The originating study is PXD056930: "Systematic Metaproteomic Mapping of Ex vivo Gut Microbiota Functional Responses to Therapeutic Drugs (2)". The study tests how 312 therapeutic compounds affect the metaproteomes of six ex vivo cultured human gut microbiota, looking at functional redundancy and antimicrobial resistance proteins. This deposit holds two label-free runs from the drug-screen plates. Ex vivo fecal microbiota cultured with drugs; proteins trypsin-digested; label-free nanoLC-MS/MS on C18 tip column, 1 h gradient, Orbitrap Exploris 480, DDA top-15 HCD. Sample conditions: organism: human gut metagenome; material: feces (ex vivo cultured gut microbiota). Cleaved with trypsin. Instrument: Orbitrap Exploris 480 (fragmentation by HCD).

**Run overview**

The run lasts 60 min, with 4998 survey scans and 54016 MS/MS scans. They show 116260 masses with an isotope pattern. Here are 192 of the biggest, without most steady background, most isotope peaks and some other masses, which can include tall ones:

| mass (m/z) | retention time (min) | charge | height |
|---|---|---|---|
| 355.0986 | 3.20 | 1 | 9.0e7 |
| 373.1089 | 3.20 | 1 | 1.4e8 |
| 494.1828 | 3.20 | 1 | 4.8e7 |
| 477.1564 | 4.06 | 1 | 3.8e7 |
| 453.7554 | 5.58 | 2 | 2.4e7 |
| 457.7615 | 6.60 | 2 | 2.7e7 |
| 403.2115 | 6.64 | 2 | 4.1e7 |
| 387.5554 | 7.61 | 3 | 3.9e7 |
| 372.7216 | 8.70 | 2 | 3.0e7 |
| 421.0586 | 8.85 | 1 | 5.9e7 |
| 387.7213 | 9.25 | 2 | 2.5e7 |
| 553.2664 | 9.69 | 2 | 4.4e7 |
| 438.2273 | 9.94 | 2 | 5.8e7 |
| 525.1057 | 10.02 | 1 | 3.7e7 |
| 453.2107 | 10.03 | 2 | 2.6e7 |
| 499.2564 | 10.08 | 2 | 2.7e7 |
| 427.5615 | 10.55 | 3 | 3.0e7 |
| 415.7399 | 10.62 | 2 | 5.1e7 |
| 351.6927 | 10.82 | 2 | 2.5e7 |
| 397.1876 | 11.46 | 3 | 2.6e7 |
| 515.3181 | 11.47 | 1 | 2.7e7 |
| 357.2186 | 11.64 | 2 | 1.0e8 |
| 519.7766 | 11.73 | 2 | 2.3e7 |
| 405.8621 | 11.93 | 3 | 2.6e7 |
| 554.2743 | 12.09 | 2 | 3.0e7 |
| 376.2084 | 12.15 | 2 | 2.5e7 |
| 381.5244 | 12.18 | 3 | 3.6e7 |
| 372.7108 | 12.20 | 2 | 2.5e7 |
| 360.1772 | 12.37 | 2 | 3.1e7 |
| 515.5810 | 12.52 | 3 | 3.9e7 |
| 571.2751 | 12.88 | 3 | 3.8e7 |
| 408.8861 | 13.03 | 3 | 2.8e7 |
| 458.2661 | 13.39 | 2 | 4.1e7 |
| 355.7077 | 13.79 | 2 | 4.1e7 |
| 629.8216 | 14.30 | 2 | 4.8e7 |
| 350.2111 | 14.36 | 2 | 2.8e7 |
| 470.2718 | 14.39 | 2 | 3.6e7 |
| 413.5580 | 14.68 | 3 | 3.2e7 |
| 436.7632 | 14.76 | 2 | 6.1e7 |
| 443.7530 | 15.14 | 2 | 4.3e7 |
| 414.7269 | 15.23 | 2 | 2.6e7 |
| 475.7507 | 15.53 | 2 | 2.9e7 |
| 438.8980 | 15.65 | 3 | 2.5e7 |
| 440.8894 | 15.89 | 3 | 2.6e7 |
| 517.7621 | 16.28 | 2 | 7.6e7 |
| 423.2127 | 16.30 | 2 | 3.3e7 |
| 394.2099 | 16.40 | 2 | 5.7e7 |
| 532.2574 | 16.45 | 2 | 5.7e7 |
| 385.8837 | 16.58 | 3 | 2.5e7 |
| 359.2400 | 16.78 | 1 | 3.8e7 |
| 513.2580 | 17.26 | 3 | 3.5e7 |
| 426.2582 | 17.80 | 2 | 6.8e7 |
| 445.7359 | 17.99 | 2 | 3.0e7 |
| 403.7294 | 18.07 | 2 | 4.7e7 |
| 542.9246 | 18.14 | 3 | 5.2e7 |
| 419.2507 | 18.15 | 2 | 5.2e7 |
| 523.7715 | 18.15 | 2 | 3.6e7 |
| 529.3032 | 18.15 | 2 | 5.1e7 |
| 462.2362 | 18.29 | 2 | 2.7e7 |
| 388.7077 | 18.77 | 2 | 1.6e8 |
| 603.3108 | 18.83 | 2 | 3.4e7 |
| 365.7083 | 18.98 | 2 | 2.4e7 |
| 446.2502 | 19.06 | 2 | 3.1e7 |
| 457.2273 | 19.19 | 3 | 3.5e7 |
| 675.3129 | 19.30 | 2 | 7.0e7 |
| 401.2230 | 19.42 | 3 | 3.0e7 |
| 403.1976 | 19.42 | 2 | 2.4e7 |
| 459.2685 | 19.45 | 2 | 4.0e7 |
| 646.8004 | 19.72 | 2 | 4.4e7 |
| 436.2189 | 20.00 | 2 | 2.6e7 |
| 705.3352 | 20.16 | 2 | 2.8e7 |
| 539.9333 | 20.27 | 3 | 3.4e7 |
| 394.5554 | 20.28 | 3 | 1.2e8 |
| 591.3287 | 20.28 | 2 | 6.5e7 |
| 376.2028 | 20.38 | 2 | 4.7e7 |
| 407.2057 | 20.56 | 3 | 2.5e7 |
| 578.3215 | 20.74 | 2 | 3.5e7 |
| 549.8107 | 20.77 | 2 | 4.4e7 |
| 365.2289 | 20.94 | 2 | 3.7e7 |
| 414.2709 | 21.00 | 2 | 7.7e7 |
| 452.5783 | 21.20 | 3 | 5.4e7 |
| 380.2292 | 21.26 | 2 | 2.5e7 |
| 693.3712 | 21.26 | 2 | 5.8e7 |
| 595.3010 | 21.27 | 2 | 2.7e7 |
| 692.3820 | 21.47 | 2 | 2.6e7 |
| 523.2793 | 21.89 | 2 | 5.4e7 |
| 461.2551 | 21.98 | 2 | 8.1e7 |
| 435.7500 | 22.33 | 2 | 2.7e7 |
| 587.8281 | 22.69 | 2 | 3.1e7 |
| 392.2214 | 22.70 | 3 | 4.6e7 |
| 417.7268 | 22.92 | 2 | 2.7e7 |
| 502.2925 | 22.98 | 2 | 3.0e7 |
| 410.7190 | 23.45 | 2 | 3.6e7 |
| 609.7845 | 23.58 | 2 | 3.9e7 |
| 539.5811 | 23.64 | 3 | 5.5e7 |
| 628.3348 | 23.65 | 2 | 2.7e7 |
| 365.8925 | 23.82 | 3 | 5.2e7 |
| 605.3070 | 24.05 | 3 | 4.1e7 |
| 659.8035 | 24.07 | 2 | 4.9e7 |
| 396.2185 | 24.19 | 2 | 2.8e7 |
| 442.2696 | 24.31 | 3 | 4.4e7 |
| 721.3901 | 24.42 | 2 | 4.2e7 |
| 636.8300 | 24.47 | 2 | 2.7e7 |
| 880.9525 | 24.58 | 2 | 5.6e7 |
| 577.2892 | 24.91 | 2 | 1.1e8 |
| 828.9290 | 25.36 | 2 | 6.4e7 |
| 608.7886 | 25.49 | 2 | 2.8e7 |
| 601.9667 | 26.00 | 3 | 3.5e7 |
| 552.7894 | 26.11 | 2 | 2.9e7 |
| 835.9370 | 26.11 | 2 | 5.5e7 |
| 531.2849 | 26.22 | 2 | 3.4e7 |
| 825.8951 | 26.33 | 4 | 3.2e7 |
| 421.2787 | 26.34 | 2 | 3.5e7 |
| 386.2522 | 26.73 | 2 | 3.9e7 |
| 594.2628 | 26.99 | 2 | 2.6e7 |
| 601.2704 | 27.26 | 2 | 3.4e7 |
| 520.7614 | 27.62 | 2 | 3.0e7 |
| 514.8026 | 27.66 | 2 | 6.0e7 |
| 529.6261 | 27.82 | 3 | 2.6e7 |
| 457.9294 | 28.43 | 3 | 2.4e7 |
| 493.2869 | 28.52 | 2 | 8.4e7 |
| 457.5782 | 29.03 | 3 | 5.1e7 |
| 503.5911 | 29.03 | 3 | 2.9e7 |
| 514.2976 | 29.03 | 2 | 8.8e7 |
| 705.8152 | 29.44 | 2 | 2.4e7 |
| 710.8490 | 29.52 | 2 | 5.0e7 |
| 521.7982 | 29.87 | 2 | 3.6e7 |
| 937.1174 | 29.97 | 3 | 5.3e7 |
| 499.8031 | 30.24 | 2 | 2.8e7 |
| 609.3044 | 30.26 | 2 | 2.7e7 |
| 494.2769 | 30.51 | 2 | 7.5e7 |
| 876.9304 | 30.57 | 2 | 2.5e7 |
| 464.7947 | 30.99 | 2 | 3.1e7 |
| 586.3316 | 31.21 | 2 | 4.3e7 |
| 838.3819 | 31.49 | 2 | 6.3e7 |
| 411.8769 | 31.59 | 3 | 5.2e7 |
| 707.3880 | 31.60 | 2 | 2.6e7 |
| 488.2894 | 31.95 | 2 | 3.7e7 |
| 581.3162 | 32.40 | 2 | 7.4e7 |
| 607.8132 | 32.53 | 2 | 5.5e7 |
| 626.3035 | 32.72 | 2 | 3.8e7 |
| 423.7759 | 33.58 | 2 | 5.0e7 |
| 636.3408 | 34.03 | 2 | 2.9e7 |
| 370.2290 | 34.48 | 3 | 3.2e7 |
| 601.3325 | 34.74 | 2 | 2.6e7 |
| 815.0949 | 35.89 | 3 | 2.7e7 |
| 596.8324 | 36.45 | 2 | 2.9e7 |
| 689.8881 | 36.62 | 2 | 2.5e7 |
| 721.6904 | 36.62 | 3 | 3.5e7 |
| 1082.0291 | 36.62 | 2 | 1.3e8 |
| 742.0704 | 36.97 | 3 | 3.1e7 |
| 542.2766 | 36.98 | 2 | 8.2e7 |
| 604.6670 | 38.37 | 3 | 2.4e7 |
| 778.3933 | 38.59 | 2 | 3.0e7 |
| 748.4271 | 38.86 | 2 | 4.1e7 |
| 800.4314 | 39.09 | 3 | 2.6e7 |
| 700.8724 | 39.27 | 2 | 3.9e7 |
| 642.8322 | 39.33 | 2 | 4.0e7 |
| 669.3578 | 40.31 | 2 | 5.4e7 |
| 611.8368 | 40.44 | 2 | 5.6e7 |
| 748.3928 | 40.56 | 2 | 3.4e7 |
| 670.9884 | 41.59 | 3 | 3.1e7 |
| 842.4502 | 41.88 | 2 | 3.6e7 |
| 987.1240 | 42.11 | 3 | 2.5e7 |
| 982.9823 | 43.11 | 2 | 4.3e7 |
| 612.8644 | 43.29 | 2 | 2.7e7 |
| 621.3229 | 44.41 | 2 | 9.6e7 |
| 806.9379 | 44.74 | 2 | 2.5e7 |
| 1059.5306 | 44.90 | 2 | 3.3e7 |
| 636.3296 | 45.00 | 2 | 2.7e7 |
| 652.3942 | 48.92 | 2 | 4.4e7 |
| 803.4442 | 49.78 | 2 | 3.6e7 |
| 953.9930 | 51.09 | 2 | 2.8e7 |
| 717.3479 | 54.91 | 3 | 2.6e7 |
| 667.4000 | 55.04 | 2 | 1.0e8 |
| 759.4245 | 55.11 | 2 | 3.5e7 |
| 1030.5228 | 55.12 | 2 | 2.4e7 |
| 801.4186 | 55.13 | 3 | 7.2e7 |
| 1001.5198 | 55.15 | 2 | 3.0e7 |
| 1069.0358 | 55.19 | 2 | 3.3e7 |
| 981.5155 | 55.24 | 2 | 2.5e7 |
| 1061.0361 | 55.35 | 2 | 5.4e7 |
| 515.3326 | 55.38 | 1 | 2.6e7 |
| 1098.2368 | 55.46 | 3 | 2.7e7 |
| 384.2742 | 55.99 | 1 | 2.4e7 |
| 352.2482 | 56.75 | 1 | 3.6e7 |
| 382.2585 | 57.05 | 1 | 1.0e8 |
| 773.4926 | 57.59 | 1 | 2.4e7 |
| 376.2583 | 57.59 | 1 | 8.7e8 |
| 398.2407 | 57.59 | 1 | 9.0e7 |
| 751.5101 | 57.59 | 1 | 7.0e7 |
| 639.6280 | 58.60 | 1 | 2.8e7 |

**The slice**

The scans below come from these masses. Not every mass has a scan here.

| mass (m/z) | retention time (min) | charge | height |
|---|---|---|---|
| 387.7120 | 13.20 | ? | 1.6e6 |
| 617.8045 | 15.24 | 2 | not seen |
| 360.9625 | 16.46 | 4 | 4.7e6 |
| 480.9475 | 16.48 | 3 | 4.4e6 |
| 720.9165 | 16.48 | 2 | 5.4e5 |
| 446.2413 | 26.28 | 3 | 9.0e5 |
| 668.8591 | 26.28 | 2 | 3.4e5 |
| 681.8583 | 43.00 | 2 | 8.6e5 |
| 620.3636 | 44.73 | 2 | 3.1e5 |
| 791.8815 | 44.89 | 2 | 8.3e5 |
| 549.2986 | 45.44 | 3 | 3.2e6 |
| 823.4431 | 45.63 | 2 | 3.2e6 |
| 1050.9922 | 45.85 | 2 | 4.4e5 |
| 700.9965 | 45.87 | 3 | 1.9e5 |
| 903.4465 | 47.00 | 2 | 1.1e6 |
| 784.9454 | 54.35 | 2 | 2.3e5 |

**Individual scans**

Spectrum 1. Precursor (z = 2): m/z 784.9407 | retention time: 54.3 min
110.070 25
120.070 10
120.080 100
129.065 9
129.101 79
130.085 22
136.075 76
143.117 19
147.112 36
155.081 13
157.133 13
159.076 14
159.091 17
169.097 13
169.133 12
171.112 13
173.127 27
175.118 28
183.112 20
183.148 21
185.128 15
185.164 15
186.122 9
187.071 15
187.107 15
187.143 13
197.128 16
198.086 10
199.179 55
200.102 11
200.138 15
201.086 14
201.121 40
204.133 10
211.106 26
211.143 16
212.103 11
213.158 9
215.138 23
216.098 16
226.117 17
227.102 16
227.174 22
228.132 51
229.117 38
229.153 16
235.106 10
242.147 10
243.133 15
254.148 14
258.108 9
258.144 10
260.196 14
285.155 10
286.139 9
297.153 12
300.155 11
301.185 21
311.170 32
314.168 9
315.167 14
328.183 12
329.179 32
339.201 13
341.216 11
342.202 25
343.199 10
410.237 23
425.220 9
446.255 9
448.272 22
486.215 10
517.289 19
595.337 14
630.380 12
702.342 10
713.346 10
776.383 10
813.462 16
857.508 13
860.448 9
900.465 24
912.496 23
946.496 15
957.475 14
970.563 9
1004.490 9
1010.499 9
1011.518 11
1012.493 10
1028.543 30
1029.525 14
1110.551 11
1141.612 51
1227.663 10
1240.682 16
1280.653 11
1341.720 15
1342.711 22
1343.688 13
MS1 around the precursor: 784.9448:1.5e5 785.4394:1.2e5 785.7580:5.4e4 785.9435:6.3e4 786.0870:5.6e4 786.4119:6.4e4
Explained peaks:
  147.112 y1 +K
  260.196 y2 +I
  446.255 y4 +AD
  517.289 y5 +A
  630.380 y6 +I
  857.508 y8 +NI
  1227.663 y12
  1342.711 y13 +D
  227.174 b2 +IL
  342.202 b3 +D
  129.101 y1-H2O
  130.085 y1-NH3
  199.179 a2
Proposed peptides:
1. ILDADALNIIAADIK [strong, 85%]

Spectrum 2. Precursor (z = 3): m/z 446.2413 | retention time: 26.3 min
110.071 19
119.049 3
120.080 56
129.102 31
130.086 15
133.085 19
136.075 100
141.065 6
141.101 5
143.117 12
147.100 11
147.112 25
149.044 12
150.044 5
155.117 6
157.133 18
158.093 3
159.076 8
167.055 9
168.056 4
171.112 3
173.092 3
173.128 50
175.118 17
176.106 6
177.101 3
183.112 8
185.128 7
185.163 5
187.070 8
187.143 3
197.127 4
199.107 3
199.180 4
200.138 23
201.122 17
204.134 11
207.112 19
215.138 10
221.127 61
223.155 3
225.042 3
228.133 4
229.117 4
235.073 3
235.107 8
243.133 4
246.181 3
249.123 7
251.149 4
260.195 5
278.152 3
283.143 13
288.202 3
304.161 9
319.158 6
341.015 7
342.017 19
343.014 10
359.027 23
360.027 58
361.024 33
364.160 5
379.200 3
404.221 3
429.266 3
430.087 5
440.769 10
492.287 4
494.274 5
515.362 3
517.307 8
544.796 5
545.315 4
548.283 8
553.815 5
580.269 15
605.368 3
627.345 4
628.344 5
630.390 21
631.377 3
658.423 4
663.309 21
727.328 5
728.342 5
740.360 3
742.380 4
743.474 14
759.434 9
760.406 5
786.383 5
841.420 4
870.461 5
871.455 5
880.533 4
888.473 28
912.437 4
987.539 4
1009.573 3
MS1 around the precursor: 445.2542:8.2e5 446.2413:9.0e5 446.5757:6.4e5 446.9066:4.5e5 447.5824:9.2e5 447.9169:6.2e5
Explained peaks:
  147.112 y1 +K
  260.195 y2 +L
  515.362 y4 +RV
  630.390 y5 +D
  759.434 y6 +E
  888.473 y7 +E
  987.539 y8 +V
  494.274 y8^2+
  544.796 y9^2+ +T
  249.123 b2 +TF
  129.102 y1-H2O
  130.086 y1-NH3
  870.461 y7-H2O
  871.455 y7-NH3
  221.127 a2
  120.080 imm(F)
Proposed peptides:
1. TFTVEEDRVLK [very strong, 99%]

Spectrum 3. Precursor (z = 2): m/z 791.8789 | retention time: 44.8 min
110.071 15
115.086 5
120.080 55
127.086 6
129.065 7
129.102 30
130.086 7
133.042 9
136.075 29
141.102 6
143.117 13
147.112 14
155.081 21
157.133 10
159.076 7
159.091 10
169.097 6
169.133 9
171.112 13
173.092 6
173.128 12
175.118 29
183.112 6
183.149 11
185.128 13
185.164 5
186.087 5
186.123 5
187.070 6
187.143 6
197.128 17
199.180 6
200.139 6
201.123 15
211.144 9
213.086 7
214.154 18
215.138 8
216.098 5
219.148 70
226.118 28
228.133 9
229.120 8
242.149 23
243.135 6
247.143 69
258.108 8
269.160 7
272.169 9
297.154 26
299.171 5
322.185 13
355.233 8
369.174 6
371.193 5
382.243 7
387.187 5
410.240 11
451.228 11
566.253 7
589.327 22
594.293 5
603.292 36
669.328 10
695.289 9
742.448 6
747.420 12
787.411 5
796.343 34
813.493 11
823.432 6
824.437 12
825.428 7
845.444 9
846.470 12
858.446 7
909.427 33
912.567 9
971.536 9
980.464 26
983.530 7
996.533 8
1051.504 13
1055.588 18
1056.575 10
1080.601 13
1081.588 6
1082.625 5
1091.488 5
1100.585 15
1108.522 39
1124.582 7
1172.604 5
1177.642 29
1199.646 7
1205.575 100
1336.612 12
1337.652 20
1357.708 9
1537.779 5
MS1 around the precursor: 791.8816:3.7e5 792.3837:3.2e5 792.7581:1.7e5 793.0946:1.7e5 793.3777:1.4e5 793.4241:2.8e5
Explained peaks: none made
Proposed peptides: no reliable match

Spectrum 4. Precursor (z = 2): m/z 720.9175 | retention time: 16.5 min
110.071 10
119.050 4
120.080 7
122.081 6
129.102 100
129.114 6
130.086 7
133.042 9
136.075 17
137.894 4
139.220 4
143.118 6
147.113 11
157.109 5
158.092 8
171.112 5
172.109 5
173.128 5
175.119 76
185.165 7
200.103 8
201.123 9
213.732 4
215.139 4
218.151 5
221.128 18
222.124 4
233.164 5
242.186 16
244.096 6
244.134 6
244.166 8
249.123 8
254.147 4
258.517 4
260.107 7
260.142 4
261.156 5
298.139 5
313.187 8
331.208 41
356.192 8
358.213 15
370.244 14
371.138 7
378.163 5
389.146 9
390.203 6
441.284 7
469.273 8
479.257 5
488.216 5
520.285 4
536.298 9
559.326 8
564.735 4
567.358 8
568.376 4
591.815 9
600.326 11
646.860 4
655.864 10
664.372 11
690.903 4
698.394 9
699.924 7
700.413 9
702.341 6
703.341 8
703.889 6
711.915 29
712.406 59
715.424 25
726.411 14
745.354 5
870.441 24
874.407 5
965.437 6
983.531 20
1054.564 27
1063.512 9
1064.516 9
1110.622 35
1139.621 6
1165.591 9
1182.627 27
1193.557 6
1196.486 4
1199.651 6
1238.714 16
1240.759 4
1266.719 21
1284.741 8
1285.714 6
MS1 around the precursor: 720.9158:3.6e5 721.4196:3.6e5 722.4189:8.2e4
Explained peaks:
  175.119 y1 +R
  331.208 y3 +GV
  559.326 y5 +VE
  715.424 y6 +R
  358.213 y6^2+
  536.298 y10^2+
  1199.651 y11 +Q
  600.326 y11^2+
  664.372 y12^2+ +K
  242.186 b2 +IK
  370.244 b3 +Q
  441.284 b4 +A
  726.411 b7 +LGD
  1110.622 b10 +RVE
  1266.719 b12 +GV
  157.109 y1-H2O
  158.092 y1-NH3
  698.394 y6-NH3
  870.441 y8-NH3
  983.531 y9-NH3
  1054.564 y10-NH3
  1182.627 y11-NH3
  591.815 y11-NH3^2+
  655.864 y12-NH3^2+
  1238.714 a12
  711.915 p-H2O^2+
  712.406 p-NH3^2+
  143.118 int LG-CO
  171.112 int LG
  172.109 int QA-CO
  200.103 int QA
  313.187 int QAL
  129.114 imm(R)
Proposed peptides:
1. IKQALGDRVEGVR [very strong, 99%]

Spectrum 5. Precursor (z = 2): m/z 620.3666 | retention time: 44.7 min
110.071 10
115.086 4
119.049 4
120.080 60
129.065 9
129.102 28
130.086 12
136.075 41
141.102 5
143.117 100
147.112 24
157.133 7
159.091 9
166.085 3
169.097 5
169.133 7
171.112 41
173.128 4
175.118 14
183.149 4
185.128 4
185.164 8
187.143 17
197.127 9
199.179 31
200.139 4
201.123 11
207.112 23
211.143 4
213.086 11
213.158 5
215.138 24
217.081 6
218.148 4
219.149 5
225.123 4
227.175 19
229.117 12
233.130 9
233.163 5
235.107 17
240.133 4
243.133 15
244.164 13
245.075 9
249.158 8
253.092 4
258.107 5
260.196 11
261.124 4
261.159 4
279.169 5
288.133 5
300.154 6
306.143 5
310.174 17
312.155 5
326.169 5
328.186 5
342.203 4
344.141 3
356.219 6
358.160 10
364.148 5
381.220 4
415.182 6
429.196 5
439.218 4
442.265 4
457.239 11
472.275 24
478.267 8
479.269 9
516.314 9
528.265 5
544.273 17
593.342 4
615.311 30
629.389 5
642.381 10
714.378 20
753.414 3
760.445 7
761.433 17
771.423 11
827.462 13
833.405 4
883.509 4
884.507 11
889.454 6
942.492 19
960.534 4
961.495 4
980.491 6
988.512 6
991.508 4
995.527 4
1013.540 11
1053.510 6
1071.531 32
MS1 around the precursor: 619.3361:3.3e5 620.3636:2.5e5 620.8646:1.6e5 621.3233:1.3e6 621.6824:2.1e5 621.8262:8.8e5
Explained peaks:
  147.112 y1 +K
  260.196 y2 +L
  472.275 y4 +PD
  642.381 y6 +GL
  771.423 y7 +E
  884.507 y8 +I
  1013.540 y9 +E
  227.175 b2 +IL
  356.219 b3 +E
  129.102 y1-H2O
  130.086 y1-NH3
  753.414 y7-H2O
  199.179 a2
Proposed peptides:
1. ILEIEGLPDLK [strong, 90%]
Further peaks fit a co-eluting peptide: AVEDLVASFYK (2+), giving b2 171.112, b3 300.154, y2 310.174, b4 415.182, b5 528.265, y4 544.273, y5 615.311, y6 714.378, y7 827.462, y8 942.492, y9 1071.531

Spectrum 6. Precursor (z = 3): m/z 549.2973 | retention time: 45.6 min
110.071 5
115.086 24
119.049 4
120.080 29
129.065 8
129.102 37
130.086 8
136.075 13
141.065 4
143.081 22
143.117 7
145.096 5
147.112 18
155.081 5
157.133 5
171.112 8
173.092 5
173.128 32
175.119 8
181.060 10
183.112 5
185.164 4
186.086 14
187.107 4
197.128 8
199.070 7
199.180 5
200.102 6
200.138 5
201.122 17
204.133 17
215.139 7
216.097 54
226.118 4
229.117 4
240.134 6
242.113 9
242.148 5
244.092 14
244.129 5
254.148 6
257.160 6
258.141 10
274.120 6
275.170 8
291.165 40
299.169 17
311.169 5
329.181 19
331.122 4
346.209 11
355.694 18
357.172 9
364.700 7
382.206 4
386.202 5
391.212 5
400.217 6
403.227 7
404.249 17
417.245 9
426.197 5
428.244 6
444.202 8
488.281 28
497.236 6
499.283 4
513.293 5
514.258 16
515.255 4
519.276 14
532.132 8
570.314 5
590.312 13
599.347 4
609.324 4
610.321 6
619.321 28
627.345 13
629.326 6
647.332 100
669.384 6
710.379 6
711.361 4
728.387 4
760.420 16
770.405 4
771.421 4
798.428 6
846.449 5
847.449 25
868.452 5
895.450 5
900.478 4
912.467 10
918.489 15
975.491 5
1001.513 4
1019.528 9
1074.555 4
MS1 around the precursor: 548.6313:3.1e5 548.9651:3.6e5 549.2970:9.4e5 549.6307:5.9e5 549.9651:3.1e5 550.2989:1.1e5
Explained peaks:
  147.112 y1 +K
  204.133 y2 +G
  291.165 y3 +S
  404.249 y4 +I
  519.276 y5 +D
  590.312 y6 +A
  647.332 y7 +G
  760.420 y8 +I
  847.449 y9 +S
  918.489 y10 +A
  1019.528 y11 +T
  216.097 b2 +SQ
  329.181 b3 +L
  386.202 b4 +G
  514.258 b5 +Q
  627.345 b6 +I
  728.387 b7 +T
  129.102 y1-H2O
  130.086 y1-NH3
  187.107 y2-NH3
  629.326 y7-H2O
  900.478 y10-H2O
  1001.513 y11-H2O
  199.070 b2-NH3
  311.169 b3-H2O
  497.236 b5-NH3
  610.321 b6-NH3
  710.379 b7-H2O
  711.361 b7-NH3
  868.452 b9-H2O
  599.347 a6
  129.065 int GA
  143.117 int LG-CO
  145.096 int TA-CO
  155.081 int TA-H2O
  171.112 int LG
  173.092 int TA
  173.128 int SI-CO
  183.112 int SI-H2O
  186.086 int GQ
  197.128 int IT-H2O
  201.122 int SI
  215.139 int IT
  229.117 int DI
  242.148 int QL
  244.092 int GAD
  299.169 int QLG
  357.172 int IGAD
  400.217 int GQIT
Proposed peptides:
1. SQLGQITASIGADISGK [very strong, 99%]
Further peaks fit a co-eluting peptide: AAIDKAVENLMAAAQK (3+), giving b2 143.081, y2 275.170, y3 346.209, y4 417.245, y5 488.281, b5 499.283, y6 619.321, b8 798.428, y8 846.449, y9 975.491, y10 1074.555

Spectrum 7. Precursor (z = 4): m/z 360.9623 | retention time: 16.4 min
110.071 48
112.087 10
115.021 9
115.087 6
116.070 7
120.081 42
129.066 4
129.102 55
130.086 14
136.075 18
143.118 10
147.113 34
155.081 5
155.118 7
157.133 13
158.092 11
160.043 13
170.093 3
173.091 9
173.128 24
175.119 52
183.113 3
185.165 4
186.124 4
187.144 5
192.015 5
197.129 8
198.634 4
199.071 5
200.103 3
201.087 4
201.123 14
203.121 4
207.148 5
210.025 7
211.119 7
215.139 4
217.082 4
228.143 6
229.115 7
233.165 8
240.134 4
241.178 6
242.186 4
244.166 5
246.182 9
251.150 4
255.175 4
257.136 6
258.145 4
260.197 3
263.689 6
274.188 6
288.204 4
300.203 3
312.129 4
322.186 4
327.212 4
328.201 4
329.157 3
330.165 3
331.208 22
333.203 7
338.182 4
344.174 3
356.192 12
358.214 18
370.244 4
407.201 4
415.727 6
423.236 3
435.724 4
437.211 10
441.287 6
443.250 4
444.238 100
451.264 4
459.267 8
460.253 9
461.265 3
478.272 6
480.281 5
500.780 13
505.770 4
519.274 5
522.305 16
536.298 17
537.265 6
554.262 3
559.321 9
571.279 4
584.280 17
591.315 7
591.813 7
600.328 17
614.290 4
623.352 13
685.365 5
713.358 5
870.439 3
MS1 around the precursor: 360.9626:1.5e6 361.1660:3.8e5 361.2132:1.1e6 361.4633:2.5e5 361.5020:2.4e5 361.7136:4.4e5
Same neutral mass as scan 4, at another charge and at about the same time. The peaks in common include that scan's b3, b4, y1, y3, y5, y6^2+, y10^2+ and y11^2+.
Explained peaks:
  175.119 y1 +R
  274.188 y2 +V
  331.208 y3 +G
  460.253 y4 +E
  559.321 y5 +V
  358.214 y6^2+ +R
  415.727 y7^2+ +D
  444.238 y8^2+ +G
  500.780 y9^2+ +L
  536.298 y10^2+ +A
  600.328 y11^2+ +Q
  443.250 y12^3+ +K
  242.186 b2 +IK
  370.244 b3 +Q
  441.287 b4 +A
  158.092 y1-NH3
  870.439 y8-NH3
  435.724 y8-NH3^2+
  591.813 y11-NH3^2+
  329.157 int GDR
  112.087 imm(R-NH3)
Proposed peptides:
1. IKQALGDRVEGVR [very strong, 99%]

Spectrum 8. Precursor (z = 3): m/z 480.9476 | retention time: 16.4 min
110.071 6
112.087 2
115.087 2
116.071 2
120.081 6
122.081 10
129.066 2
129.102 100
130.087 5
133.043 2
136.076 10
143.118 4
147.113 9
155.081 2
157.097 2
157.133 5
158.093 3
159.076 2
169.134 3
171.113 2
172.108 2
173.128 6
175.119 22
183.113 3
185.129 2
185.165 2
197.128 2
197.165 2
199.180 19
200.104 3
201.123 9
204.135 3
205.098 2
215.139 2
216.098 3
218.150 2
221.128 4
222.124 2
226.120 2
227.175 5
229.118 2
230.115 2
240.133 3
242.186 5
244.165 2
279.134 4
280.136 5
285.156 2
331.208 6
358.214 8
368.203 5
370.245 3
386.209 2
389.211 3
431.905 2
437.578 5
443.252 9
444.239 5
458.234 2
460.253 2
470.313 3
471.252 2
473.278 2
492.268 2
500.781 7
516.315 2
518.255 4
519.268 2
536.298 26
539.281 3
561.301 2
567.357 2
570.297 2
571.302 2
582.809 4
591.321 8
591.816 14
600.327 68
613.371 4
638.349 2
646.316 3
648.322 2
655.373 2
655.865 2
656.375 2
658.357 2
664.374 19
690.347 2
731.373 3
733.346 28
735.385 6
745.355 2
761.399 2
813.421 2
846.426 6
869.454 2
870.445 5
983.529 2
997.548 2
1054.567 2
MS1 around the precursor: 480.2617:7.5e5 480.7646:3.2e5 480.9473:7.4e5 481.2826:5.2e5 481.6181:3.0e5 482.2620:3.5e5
Same neutral mass as scan 4, at another charge and at about the same time. Shared peaks include scan 4's b2, b3, y1, y3, y6^2+, y10^2+, y11^2+ and y12^2+.
Explained peaks:
  175.119 y1 +R
  331.208 y3 +GV
  460.253 y4 +E
  358.214 y6^2+ +RV
  444.239 y8^2+ +GD
  500.781 y9^2+ +L
  536.298 y10^2+ +A
  600.327 y11^2+ +Q
  664.374 y12^2+ +K
  443.252 y12^3+
  242.186 b2 +IK
  370.245 b3 +Q
  158.093 y1-NH3
  813.421 y7-NH3
  869.454 y8-H2O
  870.445 y8-NH3
  983.529 y9-NH3
  492.268 y9-NH3^2+
  1054.567 y10-NH3
  591.321 y11-H2O^2+
  591.816 y11-NH3^2+
  655.373 y12-H2O^2+
  655.865 y12-NH3^2+
  112.087 imm(R-NH3)
Proposed peptides:
1. IKQALGDRVEGVR [very strong, 99%]

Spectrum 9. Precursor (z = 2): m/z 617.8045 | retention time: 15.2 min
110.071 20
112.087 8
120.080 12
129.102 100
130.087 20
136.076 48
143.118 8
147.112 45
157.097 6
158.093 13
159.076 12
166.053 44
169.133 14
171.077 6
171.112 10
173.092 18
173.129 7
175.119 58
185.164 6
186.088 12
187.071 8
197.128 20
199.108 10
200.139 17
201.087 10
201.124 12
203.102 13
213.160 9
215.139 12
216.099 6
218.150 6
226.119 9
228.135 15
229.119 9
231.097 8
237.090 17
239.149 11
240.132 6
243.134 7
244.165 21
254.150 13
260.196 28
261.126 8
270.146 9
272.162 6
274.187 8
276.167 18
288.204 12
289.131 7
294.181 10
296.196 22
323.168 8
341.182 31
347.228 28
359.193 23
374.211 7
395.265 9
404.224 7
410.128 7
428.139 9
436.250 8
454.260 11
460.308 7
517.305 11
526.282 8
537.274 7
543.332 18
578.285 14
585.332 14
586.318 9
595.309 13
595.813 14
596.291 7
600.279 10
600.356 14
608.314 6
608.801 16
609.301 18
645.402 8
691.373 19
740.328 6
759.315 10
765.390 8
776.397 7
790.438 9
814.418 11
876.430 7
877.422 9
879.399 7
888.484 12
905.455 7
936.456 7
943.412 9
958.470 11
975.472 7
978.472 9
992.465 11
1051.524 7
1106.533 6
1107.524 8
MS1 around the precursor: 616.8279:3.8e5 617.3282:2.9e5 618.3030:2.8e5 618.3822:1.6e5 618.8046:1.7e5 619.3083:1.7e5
Explained peaks:
  175.119 y1 +R
  276.167 y2 +T
  578.285 y5 +SNT
  691.373 y6 +L
  790.438 y7 +V
  905.455 y8 +D
  1106.533 y11 +GGS
  186.088 b2 +QG
  975.472 y9-NH3
  428.139 b5-NH3
  158.093 a2
  608.801 p-H2O^2+
  609.301 p-NH3^2+
  112.087 imm(R-NH3)
Proposed peptides:
1. QGGSDVLSNTTR [very strong, 99%]

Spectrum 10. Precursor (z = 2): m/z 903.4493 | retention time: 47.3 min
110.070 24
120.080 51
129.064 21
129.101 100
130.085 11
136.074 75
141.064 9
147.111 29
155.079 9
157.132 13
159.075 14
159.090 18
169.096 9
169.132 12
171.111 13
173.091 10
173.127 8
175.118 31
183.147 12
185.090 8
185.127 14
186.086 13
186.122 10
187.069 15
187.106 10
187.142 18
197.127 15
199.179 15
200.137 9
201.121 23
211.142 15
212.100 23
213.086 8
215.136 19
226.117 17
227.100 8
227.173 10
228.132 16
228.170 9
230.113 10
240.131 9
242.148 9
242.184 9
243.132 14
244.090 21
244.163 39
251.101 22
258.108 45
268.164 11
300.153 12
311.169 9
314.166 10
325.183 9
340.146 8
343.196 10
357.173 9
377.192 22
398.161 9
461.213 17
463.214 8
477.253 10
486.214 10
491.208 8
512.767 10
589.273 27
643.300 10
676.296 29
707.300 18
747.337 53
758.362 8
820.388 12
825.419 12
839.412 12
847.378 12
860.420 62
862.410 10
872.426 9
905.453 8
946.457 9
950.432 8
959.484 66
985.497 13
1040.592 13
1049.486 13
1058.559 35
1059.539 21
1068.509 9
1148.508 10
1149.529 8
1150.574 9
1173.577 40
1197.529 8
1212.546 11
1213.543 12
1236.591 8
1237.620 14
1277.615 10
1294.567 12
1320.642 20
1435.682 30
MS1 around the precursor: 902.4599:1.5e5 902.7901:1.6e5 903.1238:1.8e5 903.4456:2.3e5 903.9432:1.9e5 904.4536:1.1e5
Explained peaks:
  175.118 y1 +R
  377.192 y3 +AM
  589.273 y5 +PD
  676.296 y6 +S
  747.337 y7 +A
  860.420 y8 +I
  959.484 y9 +V
  1058.559 y10 +V
  1173.577 y11 +D
  1320.642 y12 +F
  1435.682 y13 +D
  839.412 y15^2+ +EL
  129.064 b2 +AG
  258.108 b3 +E
  486.214 b5 +LD
  847.378 b8 +FDV
  946.457 b9 +V
  1059.539 b10 +I
  230.113 a3
  300.153 int GEL
  314.166 int DVV
  491.208 int LDFD
  120.080 imm(F)
Proposed peptides:
1. AGELDFDVVIASPDAMR [strong, 90%]

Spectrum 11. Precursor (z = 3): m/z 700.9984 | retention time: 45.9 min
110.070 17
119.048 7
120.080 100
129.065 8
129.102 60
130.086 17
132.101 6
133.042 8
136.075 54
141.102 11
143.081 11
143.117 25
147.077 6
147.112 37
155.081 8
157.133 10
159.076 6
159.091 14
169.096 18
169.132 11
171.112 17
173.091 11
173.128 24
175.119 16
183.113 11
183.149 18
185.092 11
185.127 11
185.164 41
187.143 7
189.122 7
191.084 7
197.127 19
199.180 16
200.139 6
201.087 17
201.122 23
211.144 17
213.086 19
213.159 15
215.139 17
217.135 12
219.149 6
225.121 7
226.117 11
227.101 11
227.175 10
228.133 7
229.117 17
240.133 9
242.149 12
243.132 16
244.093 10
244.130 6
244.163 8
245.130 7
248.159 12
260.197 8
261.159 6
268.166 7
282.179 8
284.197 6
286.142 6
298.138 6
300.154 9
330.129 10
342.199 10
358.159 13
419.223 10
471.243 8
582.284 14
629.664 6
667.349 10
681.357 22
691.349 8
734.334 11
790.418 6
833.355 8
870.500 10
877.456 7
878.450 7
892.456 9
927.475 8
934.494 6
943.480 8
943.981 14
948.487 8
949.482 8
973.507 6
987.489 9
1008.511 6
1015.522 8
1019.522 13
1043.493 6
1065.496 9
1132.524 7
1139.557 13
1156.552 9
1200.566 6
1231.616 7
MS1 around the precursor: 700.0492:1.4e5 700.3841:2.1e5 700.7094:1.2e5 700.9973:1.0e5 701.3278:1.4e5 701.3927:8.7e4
Explained peaks:
  147.112 y1 +K
  419.223 y4 +NAS
  582.284 y5 +Y
  681.357 y6 +V
  927.475 y8 +FV
  1139.557 y10 +PD
  201.087 b2 +AE
  330.129 b3 +E
  833.355 b7
  129.102 y1-H2O
  130.086 y1-NH3
  173.091 a2
  120.080 imm(F)
  136.075 imm(Y)
Proposed peptides:
1. AEELENFEPDFVVYNASK [strong, 95%]

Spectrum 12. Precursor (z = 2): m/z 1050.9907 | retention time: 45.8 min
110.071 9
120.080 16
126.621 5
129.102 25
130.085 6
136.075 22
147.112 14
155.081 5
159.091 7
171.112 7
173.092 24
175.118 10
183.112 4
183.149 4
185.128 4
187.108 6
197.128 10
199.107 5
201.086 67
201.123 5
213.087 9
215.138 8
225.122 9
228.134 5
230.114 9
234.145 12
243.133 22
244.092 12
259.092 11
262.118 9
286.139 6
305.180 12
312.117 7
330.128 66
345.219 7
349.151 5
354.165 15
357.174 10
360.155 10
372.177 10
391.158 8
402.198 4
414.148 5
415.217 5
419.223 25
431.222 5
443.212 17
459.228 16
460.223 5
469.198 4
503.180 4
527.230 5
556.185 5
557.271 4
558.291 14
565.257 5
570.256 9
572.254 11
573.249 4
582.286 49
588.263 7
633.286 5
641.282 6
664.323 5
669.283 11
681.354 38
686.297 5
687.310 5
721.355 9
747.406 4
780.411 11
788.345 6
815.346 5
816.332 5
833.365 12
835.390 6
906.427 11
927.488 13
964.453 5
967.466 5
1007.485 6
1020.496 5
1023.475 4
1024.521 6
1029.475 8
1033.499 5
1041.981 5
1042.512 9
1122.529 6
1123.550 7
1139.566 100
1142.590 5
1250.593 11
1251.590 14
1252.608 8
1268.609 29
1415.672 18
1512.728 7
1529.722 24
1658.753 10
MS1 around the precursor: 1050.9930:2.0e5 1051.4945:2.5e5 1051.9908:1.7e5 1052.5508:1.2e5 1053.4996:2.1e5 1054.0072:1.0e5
Same neutral mass as scan 11, at another charge and at about the same time. The peaks in common include that scan's b3, b7, y1, y4, y5, y6, y8 and y10.
Explained peaks:
  147.112 y1 +K
  234.145 y2 +S
  305.180 y3 +A
  419.223 y4 +N
  582.286 y5 +Y
  681.354 y6 +V
  927.488 y8 +FV
  1042.512 y9 +D
  1139.566 y10 +P
  1268.609 y11 +E
  1415.672 y12 +F
  1529.722 y13 +N
  1658.753 y14 +E
  201.086 b2 +AE
  330.128 b3 +E
  443.212 b4 +L
  572.254 b5 +E
  686.297 b6 +N
  833.365 b7 +F
  129.102 y1-H2O
  130.085 y1-NH3
  402.198 y4-NH3
  565.257 y5-NH3
  664.323 y6-NH3
  1250.593 y11-H2O
  1251.590 y11-NH3
  312.117 b3-H2O
  815.346 b7-H2O
  816.332 b7-NH3
  173.092 a2
  415.217 a4
  1041.981 p-H2O^2+
  213.087 int PD
  215.138 int EL-CO
  225.122 int EL-H2O
  243.133 int EL
  244.092 int EN
  259.092 int EE
  262.118 int NF
  349.151 int YNA
  354.165 int EEL-H2O
  357.174 int LEN
  360.155 int PDF
  372.177 int EEL
  391.158 int ENF
  558.291 int PDFVV
  721.355 int PDFVVY
  120.080 imm(F)
  136.075 imm(Y)
Proposed peptides:
1. AEELENFEPDFVVYNASK [very strong, 99%]

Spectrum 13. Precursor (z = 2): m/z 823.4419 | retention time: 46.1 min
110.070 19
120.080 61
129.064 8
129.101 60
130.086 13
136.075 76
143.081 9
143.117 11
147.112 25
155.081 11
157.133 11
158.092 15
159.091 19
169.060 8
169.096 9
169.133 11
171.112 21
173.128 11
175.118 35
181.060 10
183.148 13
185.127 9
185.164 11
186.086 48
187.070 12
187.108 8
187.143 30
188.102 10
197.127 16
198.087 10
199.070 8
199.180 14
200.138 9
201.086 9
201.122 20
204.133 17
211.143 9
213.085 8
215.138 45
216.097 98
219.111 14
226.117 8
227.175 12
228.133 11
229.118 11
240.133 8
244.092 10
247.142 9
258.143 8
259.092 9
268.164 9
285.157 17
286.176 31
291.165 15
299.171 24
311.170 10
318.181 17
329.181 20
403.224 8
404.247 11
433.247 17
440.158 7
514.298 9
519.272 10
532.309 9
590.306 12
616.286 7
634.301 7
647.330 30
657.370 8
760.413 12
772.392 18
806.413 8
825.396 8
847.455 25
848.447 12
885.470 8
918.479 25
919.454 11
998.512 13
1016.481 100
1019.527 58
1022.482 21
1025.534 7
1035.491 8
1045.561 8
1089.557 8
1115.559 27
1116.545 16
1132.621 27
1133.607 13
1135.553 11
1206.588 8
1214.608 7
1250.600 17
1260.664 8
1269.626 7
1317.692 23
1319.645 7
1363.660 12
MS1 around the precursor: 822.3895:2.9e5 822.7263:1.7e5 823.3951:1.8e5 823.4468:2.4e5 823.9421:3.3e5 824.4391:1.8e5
Same neutral mass as scan 6, at another charge and at about the same time. Shared peaks include that scan's y4, y5, y6, y7, y8, y9, y10 and y11.
Explained peaks:
  147.112 y1 +K
  204.133 y2 +G
  291.165 y3 +S
  404.247 y4 +I
  519.272 y5 +D
  590.306 y6 +A
  647.330 y7 +G
  760.413 y8 +I
  847.455 y9 +S
  918.479 y10 +A
  1019.527 y11 +T
  1132.621 y12 +I
  1260.664 y13 +Q
  1317.692 y14 +G
  216.097 b2 +SQ
  329.181 b3 +L
  129.101 y1-H2O
  130.086 y1-NH3
  187.108 y2-NH3
  198.087 b2-H2O
  199.070 b2-NH3
  311.170 b3-H2O
  188.102 a2
  240.133 int SIG-H2O
  244.092 int GAD
  258.143 int SIG
  268.164 int ITA-H2O
  286.176 int ITA
  299.171 int QLG
Proposed peptides:
1. SQLGQITASIGADISGK [very strong, 99%]

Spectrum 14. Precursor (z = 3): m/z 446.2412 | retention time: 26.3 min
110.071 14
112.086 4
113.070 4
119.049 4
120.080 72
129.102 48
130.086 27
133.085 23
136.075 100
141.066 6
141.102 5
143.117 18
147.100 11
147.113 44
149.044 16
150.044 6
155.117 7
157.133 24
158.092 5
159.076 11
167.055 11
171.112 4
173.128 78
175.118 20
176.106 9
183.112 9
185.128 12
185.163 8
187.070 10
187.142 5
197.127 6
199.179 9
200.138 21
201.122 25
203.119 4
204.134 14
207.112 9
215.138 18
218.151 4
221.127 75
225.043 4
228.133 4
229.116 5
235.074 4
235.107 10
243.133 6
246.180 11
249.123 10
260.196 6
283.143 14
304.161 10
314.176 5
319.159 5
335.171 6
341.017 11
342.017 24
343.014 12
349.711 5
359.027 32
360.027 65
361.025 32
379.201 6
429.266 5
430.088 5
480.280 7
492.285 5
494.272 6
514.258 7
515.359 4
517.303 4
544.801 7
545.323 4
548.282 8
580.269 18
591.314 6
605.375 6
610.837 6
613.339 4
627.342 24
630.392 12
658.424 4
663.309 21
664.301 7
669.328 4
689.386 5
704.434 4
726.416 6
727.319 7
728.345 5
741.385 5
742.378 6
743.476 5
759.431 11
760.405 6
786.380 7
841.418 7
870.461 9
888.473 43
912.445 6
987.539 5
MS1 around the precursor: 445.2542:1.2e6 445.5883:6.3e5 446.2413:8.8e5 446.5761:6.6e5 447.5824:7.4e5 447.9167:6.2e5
Same precursor as scan 2 and at about the same time. The peaks in common include scan 2's y2, y4, y5, y6, y7, y8, y8^2+ and y9^2+.
Explained peaks:
  147.113 y1 +K
  260.196 y2 +L
  515.359 y4 +RV
  630.392 y5 +D
  759.431 y6 +E
  888.473 y7 +E
  987.539 y8 +V
  494.272 y8^2+
  544.801 y9^2+ +T
  249.123 b2 +TF
  129.102 y1-H2O
  130.086 y1-NH3
  870.461 y7-H2O
  221.127 a2
  112.086 imm(R-NH3)
  120.080 imm(F)
Proposed peptides:
1. TFTVEEDRVLK [very strong, 99%]

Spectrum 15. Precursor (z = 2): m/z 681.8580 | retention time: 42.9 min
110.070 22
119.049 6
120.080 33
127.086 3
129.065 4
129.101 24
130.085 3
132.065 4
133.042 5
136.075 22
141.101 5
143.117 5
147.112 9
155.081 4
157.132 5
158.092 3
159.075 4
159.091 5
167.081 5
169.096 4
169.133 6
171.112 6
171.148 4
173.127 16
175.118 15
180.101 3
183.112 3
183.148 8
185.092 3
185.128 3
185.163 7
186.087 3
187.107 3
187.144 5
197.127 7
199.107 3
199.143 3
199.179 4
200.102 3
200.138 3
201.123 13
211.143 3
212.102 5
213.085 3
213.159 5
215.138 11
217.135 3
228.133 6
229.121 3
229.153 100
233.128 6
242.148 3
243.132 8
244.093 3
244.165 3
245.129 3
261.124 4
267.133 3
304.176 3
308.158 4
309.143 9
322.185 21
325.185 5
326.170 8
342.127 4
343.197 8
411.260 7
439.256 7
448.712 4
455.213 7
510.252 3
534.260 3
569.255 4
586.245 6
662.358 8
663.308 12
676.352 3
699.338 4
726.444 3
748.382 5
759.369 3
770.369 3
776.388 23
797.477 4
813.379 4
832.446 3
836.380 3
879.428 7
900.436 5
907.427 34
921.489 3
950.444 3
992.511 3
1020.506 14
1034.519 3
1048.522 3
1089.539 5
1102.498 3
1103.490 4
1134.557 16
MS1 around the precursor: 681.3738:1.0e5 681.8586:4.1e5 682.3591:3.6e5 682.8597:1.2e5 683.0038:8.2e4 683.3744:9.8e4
Explained peaks:
  229.153 y2 +PI
  343.197 y3 +N
  185.128 b2 +AL
  322.185 b3 +H
  534.260 b5 +PD
  663.308 b6 +E
  776.388 b7 +L
  907.427 b8 +M
  1020.506 b9 +I
  1134.557 b10 +N
  211.143 y2-H2O
  325.185 y3-H2O
  326.170 y3-NH3
  439.256 y4-NH3
  304.176 b3-H2O
  157.132 a2
  879.428 a8
  992.511 a9
  342.127 int PDE
  455.213 int PDEL
  699.338 int PDELMI
  110.070 imm(H)
Proposed peptides:
1. ALHPDELMINPI [very strong, 99%]

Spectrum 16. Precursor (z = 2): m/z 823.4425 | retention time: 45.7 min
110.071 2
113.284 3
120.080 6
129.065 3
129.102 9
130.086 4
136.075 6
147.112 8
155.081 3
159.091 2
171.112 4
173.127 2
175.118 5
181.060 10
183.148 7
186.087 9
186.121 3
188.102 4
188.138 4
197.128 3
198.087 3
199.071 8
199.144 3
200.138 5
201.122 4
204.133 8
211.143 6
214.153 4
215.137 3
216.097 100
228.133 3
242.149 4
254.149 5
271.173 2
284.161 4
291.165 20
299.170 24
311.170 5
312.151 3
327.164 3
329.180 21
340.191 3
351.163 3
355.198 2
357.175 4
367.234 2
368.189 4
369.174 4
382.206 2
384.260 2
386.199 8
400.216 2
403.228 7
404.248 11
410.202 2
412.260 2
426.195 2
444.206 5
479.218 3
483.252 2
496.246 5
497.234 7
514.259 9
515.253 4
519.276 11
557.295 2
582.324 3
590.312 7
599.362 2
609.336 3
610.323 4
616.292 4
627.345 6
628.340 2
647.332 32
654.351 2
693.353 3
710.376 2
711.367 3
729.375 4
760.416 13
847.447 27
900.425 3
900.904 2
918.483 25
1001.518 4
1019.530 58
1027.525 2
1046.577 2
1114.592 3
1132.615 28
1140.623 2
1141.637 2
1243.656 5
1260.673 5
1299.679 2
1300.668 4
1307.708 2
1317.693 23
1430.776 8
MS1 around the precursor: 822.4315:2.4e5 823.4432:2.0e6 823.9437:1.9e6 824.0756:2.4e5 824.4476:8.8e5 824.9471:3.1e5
The same neutral mass as scan 6, at another charge and at about the same time. Shared peaks include scan 6's y4, y5, y6, y7, y8, y9, y10 and y11.
Explained peaks:
  147.112 y1 +K
  204.133 y2 +G
  291.165 y3 +S
  404.248 y4 +I
  519.276 y5 +D
  590.312 y6 +A
  647.332 y7 +G
  760.416 y8 +I
  847.447 y9 +S
  918.483 y10 +A
  1019.530 y11 +T
  1132.615 y12 +I
  1260.673 y13 +Q
  1317.693 y14 +G
  1430.776 y15 +L
  216.097 b2 +SQ
  329.180 b3 +L
  386.199 b4 +G
  514.259 b5 +Q
  627.345 b6 +I
  129.102 y1-H2O
  130.086 y1-NH3
  186.121 y2-H2O
  1001.518 y11-H2O
  1243.656 y13-NH3
  1299.679 y14-H2O
  1300.668 y14-NH3
  198.087 b2-H2O
  199.071 b2-NH3
  311.170 b3-H2O
  312.151 b3-NH3
  368.189 b4-H2O
  369.174 b4-NH3
  496.246 b5-H2O
  497.234 b5-NH3
  609.336 b6-H2O
  710.376 b7-H2O
  711.367 b7-NH3
  188.102 a2
  129.065 int GA
  171.112 int LG
  173.127 int SI-CO
  186.087 int GQ
  197.128 int IT-H2O
  201.122 int SI
  214.153 int QL-CO
  215.137 int IT
  242.149 int QL
  299.170 int QLG
  357.175 int IGAD
  400.216 int GQIT
Proposed peptides:
1. SQLGQITASIGADISGK [very strong, 99%]

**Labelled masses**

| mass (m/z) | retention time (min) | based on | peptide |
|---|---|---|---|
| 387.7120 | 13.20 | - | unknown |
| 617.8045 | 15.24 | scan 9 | QGGSDVLSNTTR |
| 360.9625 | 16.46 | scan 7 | IKQALGDRVEGVR |
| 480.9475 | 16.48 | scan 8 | IKQALGDRVEGVR |
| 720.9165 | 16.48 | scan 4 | IKQALGDRVEGVR |
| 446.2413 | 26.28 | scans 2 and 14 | TFTVEEDRVLK |
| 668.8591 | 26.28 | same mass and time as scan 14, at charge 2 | TFTVEEDRVLK |
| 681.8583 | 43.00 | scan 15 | ALHPDELMINPI |
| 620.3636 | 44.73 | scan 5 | ILEIEGLPDLK |
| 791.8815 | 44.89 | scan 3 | unknown |
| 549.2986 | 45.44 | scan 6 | SQLGQITASIGADISGK |
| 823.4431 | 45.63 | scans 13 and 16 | SQLGQITASIGADISGK |
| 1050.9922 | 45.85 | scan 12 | AEELENFEPDFVVYNASK |
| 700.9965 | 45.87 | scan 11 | AEELENFEPDFVVYNASK |
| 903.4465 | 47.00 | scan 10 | AGELDFDVVIASPDAMR |
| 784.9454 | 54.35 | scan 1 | ILDADALNIIAADIK |